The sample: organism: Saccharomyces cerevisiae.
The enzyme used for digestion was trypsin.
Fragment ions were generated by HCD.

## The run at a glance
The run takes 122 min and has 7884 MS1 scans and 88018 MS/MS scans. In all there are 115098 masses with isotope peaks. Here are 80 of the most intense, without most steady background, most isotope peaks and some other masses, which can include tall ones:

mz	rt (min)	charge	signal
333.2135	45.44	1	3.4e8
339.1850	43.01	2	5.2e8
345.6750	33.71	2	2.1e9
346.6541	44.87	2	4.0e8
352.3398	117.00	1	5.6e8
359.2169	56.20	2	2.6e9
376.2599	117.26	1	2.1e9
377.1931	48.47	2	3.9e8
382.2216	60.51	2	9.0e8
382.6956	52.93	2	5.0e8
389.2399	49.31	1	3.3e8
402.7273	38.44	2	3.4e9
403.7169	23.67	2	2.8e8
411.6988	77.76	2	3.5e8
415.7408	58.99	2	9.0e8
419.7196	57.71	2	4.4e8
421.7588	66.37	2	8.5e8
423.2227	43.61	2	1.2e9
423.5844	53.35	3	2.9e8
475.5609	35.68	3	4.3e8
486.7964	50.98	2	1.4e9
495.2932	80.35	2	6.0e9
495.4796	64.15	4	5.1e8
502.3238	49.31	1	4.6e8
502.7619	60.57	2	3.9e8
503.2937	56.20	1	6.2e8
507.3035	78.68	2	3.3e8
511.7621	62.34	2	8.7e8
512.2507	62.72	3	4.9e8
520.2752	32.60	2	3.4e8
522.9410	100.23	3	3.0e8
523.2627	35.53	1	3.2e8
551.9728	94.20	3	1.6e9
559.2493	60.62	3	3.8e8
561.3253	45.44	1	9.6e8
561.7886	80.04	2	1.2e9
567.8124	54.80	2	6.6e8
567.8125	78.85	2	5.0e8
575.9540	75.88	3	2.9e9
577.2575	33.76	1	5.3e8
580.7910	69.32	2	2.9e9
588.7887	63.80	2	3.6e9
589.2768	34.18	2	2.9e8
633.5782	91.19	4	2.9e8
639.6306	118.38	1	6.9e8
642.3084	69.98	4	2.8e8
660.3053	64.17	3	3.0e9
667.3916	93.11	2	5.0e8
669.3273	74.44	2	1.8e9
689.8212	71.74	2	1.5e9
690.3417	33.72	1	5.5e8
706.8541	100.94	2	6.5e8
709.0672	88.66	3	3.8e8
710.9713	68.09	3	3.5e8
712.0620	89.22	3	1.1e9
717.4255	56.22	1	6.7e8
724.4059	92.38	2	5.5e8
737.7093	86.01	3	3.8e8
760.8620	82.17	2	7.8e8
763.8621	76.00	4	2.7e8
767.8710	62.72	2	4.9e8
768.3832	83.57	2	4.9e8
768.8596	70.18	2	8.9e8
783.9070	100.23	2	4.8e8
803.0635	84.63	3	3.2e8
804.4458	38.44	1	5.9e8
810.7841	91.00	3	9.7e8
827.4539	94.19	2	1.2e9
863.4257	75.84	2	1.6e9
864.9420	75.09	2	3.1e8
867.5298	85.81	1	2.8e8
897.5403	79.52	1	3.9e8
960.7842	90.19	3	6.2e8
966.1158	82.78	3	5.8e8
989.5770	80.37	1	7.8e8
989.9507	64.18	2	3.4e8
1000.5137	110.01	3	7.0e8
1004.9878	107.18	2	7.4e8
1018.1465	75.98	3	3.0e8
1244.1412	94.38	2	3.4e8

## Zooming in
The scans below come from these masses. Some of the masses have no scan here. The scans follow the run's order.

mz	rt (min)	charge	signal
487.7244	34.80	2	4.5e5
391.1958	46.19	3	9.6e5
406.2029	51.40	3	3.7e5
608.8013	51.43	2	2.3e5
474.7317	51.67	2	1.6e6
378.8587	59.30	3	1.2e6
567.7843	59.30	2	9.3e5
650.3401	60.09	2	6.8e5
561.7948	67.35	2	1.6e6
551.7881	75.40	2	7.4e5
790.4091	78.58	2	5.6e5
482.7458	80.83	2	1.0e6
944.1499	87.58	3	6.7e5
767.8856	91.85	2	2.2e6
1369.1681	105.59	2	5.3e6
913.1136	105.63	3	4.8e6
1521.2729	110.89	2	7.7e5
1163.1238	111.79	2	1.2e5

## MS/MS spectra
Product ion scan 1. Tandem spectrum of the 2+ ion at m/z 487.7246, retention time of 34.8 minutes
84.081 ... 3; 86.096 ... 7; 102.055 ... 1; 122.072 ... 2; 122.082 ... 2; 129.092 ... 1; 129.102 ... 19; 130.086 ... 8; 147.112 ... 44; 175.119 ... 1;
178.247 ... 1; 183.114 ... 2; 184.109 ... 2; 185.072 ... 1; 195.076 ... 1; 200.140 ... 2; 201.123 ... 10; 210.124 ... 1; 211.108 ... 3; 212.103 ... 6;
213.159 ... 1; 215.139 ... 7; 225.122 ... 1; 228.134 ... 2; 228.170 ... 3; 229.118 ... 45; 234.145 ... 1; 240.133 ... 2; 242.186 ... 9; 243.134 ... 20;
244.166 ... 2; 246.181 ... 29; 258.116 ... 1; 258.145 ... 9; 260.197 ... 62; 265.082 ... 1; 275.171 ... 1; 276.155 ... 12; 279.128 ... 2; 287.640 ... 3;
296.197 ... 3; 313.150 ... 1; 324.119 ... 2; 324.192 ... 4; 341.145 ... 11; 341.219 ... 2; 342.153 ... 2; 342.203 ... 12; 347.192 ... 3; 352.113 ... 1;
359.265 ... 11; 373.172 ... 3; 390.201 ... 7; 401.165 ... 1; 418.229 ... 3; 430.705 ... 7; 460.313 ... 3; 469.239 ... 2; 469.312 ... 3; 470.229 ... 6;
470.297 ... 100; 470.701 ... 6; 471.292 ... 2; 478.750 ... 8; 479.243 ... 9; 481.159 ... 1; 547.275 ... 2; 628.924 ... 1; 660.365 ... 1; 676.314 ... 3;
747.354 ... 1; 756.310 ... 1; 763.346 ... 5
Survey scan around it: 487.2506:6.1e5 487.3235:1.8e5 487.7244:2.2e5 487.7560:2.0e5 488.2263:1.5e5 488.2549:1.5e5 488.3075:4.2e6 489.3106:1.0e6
Matched peaks: imm K-NH3 84.081, imm E 102.055, y1-H2O 129.102, y1-NH3 130.086, y1 147.112, a2 184.109, b2-NH3 195.076, b2 212.103, y2-H2O 258.145, y2 276.155, y3 347.192, y7-H2O++ 373.172, y4 418.229, y8++ 430.705, y5 547.275, y6 676.314, y7 763.346
Peptide candidates:
- NPSEEAAEK (confidence 99%)

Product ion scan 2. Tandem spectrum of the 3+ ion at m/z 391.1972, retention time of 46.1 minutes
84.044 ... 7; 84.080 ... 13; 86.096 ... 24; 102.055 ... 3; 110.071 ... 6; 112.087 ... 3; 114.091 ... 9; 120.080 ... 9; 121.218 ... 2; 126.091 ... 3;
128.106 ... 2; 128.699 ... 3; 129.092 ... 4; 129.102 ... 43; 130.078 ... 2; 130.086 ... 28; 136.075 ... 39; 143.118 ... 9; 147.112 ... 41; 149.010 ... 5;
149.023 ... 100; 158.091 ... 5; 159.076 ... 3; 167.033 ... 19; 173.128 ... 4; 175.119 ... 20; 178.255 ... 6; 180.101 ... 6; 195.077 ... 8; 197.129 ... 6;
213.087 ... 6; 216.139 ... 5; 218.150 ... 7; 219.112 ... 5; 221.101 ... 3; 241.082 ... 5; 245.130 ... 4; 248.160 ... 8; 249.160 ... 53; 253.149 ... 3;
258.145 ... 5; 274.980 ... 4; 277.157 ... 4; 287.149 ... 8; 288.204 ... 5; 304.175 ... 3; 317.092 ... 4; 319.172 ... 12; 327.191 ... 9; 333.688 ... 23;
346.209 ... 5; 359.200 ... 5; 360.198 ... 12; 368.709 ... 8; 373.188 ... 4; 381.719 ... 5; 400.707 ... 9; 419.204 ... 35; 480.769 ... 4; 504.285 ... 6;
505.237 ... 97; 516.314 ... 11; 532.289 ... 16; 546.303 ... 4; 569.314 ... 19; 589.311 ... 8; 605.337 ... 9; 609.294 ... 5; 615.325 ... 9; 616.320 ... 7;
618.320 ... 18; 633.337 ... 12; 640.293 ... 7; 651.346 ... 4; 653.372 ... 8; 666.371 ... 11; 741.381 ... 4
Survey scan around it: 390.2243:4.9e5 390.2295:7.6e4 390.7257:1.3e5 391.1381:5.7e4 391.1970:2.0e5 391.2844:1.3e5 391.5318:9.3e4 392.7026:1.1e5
Matched peaks: imm E-H2O 84.044, imm K-NH3 84.080, imm L/I 86.096, a1 102.055, imm H 110.071, y1-H2O 129.102, y1-NH3 130.086, y1 147.112, y2 218.150, b2-H2O 241.082, y6++ 327.191, y3 346.209, y7-CH4SO++ 368.709, y7++ 400.707, y5 516.314, y6 653.372
Peptide candidates:
- EEIM[+15.9949]HGLQAK (confidence 99%)

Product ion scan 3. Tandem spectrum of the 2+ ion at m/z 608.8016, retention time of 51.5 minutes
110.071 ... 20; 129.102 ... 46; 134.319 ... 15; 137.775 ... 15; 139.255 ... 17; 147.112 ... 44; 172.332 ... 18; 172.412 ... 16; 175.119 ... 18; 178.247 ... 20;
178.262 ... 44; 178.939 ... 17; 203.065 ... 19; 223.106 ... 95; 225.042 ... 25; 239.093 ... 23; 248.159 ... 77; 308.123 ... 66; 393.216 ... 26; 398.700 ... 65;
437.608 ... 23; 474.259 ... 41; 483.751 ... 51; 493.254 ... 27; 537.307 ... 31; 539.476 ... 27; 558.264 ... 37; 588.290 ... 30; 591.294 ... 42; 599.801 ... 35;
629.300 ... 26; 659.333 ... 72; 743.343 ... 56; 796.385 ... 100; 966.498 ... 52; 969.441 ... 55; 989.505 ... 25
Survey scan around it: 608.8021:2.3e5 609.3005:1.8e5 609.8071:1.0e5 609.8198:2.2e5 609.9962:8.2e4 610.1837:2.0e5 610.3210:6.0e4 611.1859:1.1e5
Matched peaks: imm H 110.071, y1-H2O 129.102, y1 147.112, a2 223.106, y2 248.159, b3 308.123, y7++ 398.700, y9++ 483.751, b5 558.264, y5 588.290, b6 629.300, y6 659.333, b7 743.343, y7 796.385, y9 966.498, b9 969.441
Peptide candidates:
- SYGLHANPETK (confidence 99%)

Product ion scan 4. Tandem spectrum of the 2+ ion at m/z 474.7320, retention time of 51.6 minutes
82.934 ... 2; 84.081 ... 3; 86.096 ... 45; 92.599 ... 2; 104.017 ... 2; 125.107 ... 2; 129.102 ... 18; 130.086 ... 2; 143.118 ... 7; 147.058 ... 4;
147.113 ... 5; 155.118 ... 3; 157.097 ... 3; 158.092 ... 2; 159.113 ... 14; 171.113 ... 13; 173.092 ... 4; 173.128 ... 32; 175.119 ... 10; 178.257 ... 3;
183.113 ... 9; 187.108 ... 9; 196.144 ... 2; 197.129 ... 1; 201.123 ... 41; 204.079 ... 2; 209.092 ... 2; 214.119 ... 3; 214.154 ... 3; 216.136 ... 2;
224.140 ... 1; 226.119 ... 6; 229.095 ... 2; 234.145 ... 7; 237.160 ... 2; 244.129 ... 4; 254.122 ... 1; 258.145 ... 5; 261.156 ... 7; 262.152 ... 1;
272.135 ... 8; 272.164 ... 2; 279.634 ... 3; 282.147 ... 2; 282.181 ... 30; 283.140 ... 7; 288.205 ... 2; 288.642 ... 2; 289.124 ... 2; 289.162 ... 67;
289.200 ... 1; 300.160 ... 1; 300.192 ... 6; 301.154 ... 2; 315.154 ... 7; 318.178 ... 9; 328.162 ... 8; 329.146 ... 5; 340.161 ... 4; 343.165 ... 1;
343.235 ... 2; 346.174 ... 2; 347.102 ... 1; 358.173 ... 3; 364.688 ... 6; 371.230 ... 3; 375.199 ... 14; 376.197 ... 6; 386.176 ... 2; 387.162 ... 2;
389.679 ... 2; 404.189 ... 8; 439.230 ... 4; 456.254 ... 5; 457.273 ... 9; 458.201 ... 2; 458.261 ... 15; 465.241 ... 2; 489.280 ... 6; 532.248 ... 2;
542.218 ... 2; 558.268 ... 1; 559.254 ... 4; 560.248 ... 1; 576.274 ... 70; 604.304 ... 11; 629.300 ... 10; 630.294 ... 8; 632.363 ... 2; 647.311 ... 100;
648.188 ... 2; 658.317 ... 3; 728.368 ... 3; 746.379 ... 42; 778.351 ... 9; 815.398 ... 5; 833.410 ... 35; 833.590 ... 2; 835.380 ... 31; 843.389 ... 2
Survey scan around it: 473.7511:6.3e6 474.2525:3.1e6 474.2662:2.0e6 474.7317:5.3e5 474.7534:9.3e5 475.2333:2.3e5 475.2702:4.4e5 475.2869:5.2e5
Matched peaks: imm L/I 86.096, a2 143.118, y1-NH3 158.092, b2 171.113, y1 175.119, y2 262.152, y3 376.197, y6++ 389.679, y4 489.280, y5 604.304, y6 778.351, y7 835.380
Peptide candidates:
- IGC[+71.0371]DINSR (confidence 90%)

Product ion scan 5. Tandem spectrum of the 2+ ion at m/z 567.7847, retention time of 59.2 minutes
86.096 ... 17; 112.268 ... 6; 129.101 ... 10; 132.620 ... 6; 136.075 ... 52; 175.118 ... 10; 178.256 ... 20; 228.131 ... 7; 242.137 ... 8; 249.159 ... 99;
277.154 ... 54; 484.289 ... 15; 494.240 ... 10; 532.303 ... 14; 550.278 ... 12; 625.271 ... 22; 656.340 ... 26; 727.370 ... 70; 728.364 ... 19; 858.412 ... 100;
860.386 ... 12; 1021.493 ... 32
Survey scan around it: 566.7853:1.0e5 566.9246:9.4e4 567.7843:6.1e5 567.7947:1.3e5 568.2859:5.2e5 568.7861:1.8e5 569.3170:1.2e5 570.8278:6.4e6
Matched peaks: imm L/I 86.096, y1-H2O 129.101, imm Y 136.075, a2 249.159, b2 277.154, y4 484.289, y6 656.340, y7 727.370, y8 858.412, y9 1021.493
Peptide candidates:
- LYMAGDHISK (confidence 99%)

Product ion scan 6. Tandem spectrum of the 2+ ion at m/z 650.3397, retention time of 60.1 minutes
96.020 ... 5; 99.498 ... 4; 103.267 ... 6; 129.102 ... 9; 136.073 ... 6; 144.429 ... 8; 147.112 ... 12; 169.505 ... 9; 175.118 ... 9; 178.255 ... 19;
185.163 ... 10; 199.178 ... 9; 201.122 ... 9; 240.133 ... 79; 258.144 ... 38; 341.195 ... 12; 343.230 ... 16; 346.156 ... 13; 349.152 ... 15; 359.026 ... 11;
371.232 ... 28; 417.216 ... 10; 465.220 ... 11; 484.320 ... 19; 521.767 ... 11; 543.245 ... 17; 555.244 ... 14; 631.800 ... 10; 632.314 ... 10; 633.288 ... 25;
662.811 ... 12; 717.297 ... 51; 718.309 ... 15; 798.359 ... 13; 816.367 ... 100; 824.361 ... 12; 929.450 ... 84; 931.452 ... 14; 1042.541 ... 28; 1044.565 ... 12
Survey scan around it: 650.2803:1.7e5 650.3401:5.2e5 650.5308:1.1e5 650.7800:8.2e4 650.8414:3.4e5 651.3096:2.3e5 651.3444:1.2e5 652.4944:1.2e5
Matched peaks: y1-H2O 129.102, y1 147.112, int. TV 201.122, b3-H2O 240.133, b3 258.144, y3 341.195, b4 371.232, y8++ 465.220, b5 484.320, y9++ 521.767, y5 543.245, y6 717.297, y7-H2O 798.359, y7 816.367, y8 929.450, y9 1042.541
Peptide candidates:
- GTVIIVC[+71.0371]SDGHK (confidence 90%)

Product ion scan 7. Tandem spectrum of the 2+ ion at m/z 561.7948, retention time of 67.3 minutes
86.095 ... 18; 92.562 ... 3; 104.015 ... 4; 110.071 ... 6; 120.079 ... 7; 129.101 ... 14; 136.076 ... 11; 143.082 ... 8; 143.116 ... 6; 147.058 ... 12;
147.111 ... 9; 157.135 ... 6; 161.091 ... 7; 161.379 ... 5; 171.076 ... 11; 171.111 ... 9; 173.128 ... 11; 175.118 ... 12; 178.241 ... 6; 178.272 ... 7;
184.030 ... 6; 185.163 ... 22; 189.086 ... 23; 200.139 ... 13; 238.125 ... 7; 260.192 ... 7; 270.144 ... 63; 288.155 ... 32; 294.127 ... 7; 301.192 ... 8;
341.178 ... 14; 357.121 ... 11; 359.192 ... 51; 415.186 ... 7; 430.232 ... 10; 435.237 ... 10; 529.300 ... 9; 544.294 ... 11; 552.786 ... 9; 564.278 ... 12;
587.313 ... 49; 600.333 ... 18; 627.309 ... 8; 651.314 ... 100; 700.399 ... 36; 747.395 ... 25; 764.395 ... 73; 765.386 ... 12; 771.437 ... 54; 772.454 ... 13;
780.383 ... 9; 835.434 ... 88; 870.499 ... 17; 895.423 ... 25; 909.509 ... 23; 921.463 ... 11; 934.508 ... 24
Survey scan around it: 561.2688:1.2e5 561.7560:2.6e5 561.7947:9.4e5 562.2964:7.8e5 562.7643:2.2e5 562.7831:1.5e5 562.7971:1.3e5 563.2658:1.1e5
Matched peaks: imm L/I 86.095, int. VA-CO 143.116, a2 161.091, b2-H2O 171.076, int. VA 171.111, y1 175.118, b2 189.086, b3-H2O 270.144, b3 288.155, b4-H2O 341.178, b4 359.192, y3 435.237, precursor-H2O++ 552.786, y4 564.278, y5-CH4SO 587.313, y5 651.314, y6-CH4SO 700.399, y6 764.395, y7-CH4SO 771.437, y7 835.434, y8-CH4SO 870.499, y8 934.508
Peptide candidates:
- STVAISEIM[+15.9949]R (confidence 99%)

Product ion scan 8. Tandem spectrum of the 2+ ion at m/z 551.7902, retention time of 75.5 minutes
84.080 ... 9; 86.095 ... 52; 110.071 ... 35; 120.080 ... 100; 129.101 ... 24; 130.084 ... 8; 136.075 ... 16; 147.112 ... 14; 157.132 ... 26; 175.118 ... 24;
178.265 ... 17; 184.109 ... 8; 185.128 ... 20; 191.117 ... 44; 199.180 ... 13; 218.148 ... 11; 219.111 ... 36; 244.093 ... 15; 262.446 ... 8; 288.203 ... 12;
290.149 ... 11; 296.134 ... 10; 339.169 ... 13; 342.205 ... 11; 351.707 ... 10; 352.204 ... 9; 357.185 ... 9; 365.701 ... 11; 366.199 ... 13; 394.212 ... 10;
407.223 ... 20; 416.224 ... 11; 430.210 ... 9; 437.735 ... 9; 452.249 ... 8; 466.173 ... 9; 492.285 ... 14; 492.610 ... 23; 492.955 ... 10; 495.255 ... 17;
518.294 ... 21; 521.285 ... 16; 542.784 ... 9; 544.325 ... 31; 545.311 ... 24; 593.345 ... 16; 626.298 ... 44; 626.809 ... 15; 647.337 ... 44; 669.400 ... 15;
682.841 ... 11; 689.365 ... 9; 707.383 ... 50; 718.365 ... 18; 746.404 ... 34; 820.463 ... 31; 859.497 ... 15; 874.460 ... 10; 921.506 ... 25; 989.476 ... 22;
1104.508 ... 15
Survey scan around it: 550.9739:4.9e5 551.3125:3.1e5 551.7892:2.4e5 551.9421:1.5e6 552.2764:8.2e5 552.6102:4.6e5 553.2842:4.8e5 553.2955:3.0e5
Matched peaks: imm L/I 86.095, y1 175.118, b2 244.093, y2 288.203, b3-H2O 339.169, y4 518.294, precursor-H2O++ 542.784, y5 647.337, y6 746.404, y7 859.497
Peptide candidates:
- ENLVETELR (confidence 99%)
Probably co-isolated: TGHALLHTLYGQALR (3+, m/z 550.97): b3 296.134, y5 544.325, b6 593.345, y6 707.383

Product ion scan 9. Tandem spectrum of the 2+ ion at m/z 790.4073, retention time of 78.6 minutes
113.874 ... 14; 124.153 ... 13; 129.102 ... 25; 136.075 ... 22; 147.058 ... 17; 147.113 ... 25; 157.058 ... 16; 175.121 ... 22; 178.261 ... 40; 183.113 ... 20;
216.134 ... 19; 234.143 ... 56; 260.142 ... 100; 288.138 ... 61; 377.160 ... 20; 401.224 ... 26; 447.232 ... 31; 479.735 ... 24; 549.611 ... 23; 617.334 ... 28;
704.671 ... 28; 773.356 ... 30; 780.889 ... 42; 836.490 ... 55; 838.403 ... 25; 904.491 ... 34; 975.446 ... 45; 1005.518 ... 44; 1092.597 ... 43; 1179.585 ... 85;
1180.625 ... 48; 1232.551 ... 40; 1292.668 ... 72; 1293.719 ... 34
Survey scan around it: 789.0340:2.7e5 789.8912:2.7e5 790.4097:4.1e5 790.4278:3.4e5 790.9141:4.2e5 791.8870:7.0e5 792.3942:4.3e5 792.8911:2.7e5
Matched peaks: a1 147.058, y1 175.121, a2 260.142, b2 288.138, b3 401.224, y5 617.334, y8 904.491, y9 1005.518, y11 1179.585, y12 1292.668
Peptide candidates:
- C[+71.0371]LLSSTSSLSINQR (confidence 90%)

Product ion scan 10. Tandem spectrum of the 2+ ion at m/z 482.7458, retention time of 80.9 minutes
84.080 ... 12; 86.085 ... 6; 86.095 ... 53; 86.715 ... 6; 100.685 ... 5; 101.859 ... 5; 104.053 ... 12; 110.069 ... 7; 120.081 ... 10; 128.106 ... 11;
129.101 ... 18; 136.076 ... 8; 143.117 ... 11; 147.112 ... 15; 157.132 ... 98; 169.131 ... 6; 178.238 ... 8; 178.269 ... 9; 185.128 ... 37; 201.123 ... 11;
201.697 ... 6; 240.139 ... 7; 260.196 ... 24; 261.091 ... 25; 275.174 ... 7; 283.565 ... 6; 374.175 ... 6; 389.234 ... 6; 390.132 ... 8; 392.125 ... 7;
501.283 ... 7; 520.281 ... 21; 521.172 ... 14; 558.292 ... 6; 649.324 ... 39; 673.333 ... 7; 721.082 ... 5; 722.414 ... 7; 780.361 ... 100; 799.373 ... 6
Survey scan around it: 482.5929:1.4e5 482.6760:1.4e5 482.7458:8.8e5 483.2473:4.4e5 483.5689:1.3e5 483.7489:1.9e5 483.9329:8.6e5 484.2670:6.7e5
Matched peaks: imm K-NH3 84.080, imm L/I 86.095, imm M 104.053, y1-H2O 129.101, y1 147.112, a2 157.132, b2 185.128, y2 260.196, int. ME 261.091, int. LME 374.175, y3 389.234, int. EME 390.132, y4 520.281, int. MEME 521.172, y5 649.324, y6 780.361
Peptide candidates:
- ALMEMELK (confidence 99%)

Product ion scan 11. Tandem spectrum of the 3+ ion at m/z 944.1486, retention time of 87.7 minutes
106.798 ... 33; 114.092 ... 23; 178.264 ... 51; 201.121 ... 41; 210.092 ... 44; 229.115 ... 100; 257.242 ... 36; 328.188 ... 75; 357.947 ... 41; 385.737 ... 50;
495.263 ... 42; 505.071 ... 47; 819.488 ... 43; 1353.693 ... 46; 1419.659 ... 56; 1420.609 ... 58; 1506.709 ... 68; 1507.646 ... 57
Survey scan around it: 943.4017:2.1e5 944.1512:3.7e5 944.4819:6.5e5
Matched peaks: no ion series assigned
Peptide candidates: not identified

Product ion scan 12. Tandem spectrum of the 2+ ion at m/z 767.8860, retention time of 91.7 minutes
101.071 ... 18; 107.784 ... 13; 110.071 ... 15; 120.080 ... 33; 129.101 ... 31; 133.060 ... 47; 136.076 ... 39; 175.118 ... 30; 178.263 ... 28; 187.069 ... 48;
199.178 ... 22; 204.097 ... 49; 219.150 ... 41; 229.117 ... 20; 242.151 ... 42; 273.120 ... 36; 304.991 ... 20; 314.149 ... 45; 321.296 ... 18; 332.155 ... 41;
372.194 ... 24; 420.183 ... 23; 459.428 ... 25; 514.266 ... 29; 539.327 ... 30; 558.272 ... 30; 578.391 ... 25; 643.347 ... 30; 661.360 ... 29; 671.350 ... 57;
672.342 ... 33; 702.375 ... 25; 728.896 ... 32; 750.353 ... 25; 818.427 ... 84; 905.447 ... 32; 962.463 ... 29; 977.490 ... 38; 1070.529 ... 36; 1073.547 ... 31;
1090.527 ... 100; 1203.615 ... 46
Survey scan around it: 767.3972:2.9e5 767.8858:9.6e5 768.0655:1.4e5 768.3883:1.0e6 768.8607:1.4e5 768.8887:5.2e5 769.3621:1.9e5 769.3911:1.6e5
Matched peaks: imm Q 101.071, imm F 120.080, y1 133.060, y2-NH3 187.069, y2 204.097, int. QL 242.151, int. SGQ 273.120, y3 332.155, b3 372.194, b4 558.272, b5 671.350, b6 818.427, b7 905.447, b8 962.463, y9 977.490, b9 1090.527, b10 1203.615
Peptide candidates:
- KQDWIFSGQLQAN (confidence 99%)

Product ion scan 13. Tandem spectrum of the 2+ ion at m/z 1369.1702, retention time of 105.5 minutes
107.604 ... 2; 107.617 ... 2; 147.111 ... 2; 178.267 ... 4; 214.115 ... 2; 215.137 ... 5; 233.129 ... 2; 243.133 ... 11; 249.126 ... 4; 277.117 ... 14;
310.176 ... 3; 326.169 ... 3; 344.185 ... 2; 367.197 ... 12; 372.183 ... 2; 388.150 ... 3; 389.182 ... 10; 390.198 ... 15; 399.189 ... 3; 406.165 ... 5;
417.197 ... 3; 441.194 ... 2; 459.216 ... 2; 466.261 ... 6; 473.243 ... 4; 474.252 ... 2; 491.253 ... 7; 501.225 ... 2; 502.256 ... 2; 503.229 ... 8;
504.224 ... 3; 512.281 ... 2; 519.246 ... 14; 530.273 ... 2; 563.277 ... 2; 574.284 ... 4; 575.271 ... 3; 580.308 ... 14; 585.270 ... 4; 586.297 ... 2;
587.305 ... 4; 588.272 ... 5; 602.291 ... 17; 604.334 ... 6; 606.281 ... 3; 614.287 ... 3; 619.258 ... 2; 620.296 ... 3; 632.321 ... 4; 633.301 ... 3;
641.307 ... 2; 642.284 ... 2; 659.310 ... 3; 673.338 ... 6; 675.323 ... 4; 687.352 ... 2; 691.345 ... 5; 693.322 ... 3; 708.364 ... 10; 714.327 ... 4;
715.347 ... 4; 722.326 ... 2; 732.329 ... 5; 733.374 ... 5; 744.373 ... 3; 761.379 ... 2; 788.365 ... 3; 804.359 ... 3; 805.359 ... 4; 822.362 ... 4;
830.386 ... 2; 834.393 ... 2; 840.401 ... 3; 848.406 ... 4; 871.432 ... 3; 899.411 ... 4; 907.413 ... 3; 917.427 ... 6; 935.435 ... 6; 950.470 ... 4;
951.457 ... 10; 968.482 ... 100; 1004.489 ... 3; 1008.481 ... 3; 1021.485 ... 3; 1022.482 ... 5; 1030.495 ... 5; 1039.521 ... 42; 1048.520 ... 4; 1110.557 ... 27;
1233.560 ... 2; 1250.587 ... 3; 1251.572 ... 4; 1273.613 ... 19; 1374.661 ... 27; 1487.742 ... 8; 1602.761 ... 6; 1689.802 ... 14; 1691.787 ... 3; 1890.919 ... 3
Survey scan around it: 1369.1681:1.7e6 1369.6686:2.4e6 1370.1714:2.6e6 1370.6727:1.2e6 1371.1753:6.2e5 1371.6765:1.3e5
Matched peaks: y1 147.111, a2 215.137, b2 243.133, int. EF 277.117, y2 310.176, y3 367.197, int. PYQ 389.182, b3 390.198, int. LTDS 417.197, y4 466.261, b4-H2O 501.225, b4 519.246, y5-NH3 563.277, y5 580.308, int. PYQNV 602.291, a5 604.334, b5 632.321, int. PYQNVG 659.310, y6-NH3 691.345, y6 708.364, b6 733.374, y13++ 744.373, b7-H2O 830.386, b7 848.406, y7 871.432, b8-H2O 917.427, b8 935.435, y8-NH3 951.457, y8 968.482, y9-NH3 1022.482, b9-H2O 1030.495, y9 1039.521, b9 1048.520, y10 1110.557, b11 1250.587, y11 1273.613, y12 1374.661, y13 1487.742, y14 1602.761, y15 1689.802
Peptide candidates:
- LEFELTDSLSDITYAAPYQNVGYK (confidence 99%)

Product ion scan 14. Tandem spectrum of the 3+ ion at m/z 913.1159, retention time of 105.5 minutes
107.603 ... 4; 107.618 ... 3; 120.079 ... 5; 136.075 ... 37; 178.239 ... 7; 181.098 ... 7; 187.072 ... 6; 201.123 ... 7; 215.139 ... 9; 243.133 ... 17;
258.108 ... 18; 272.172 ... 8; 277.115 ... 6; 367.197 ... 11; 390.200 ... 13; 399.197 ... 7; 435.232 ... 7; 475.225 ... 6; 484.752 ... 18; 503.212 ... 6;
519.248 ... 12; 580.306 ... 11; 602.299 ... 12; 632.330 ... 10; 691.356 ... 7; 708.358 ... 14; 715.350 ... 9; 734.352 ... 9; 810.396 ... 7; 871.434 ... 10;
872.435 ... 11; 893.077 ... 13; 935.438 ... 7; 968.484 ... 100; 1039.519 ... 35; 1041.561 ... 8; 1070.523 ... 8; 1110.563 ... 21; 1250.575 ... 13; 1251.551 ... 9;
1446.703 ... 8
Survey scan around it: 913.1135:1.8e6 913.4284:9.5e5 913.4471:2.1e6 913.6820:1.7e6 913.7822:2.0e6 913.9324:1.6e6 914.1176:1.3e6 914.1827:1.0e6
The same neutral mass as scan 13, in a different charge state and at about the same time. Shared peaks include scan 13's b11, y3, y5, y6, y7, y8, y9 and y10.
Matched peaks: imm F 120.079, imm Y 136.075, int. SL 201.123, a2 215.139, b2 243.133, y3 367.197, b3 390.200, int. QNVG 399.197, y8++ 484.752, b4 519.248, y5 580.306, b5 632.330, y6 708.358, y7 871.434, b8 935.438, y8 968.484, y9 1039.519, y10 1110.563, b11 1250.575, b13-H2O 1446.703
Peptide candidates:
- LEFELTDSLSDITYAAPYQNVGYK (confidence 99%)

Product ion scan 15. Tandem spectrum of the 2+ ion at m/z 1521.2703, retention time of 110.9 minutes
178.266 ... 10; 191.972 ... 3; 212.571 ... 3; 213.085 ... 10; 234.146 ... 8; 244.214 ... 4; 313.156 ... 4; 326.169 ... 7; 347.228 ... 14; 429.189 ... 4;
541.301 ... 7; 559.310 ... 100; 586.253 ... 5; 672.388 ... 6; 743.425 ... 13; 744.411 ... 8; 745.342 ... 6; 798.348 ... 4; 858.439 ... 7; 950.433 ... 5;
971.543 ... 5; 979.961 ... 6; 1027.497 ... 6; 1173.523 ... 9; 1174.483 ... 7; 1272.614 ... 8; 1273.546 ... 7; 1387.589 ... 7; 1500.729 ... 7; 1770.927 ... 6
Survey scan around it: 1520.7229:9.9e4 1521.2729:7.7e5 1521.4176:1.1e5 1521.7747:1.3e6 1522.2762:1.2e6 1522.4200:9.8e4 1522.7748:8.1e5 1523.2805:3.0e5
Matched peaks: int. PD 213.085, y2 234.146, int. IPD 326.169, y3 347.228, b4 429.189, y5-H2O 541.301, y5 559.310, y6 672.388, y7 743.425, b7 745.342, b8-H2O 798.348, y9 971.543, b19-NH3++ 1027.497, b11 1173.523, b13 1387.589
Peptide candidates:
- [+42.0106]-AIDSSQTAGYHVDLTIQDLLDAIPDISK (confidence 35%)
- something unlisted (confidence 65%)

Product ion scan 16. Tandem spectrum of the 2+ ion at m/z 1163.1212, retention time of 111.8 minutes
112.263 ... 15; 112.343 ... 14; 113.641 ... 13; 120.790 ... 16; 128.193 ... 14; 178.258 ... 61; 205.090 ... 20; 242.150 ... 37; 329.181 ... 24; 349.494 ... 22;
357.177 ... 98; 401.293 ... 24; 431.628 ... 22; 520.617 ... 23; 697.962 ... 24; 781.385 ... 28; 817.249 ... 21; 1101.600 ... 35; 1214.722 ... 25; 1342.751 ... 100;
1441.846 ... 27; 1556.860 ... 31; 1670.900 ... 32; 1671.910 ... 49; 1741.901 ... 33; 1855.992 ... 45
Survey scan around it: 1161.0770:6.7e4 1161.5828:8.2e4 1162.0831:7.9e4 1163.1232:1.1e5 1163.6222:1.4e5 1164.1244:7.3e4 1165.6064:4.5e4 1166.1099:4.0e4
Matched peaks: b2 242.150, a3 329.181, b3 357.177, y3 401.293, y9 1101.600, y10 1214.722, y12 1342.751, y13 1441.846, y14 1556.860, y15 1670.900, y15 13C 1671.910, y16 1741.901, y17 1855.992
Peptide candidates:
- IQDINANN[+0.9840]VGALEELTLDILR (confidence 95%)

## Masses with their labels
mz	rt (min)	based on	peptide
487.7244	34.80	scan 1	NPSEEAAEK
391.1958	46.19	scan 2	EEIM[+15.9949]HGLQAK
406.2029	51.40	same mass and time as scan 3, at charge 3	SYGLHANPETK
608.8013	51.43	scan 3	SYGLHANPETK
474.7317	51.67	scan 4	IGC[+71.0371]DINSR
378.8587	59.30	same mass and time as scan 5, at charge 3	LYMAGDHISK
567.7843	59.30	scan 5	LYMAGDHISK
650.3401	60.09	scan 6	GTVIIVC[+71.0371]SDGHK
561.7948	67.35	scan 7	STVAISEIM[+15.9949]R
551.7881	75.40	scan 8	ENLVETELR
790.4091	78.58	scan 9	C[+71.0371]LLSSTSSLSINQR
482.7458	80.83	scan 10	ALMEMELK
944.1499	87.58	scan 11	unlabelled
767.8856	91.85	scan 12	KQDWIFSGQLQAN
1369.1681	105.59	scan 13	LEFELTDSLSDITYAAPYQNVGYK
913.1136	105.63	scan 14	LEFELTDSLSDITYAAPYQNVGYK
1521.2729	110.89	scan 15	[+42.0106]-AIDSSQTAGYHVDLTIQDLLDAIPDISK (only a guess)
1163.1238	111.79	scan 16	IQDINANN[+0.9840]VGALEELTLDILR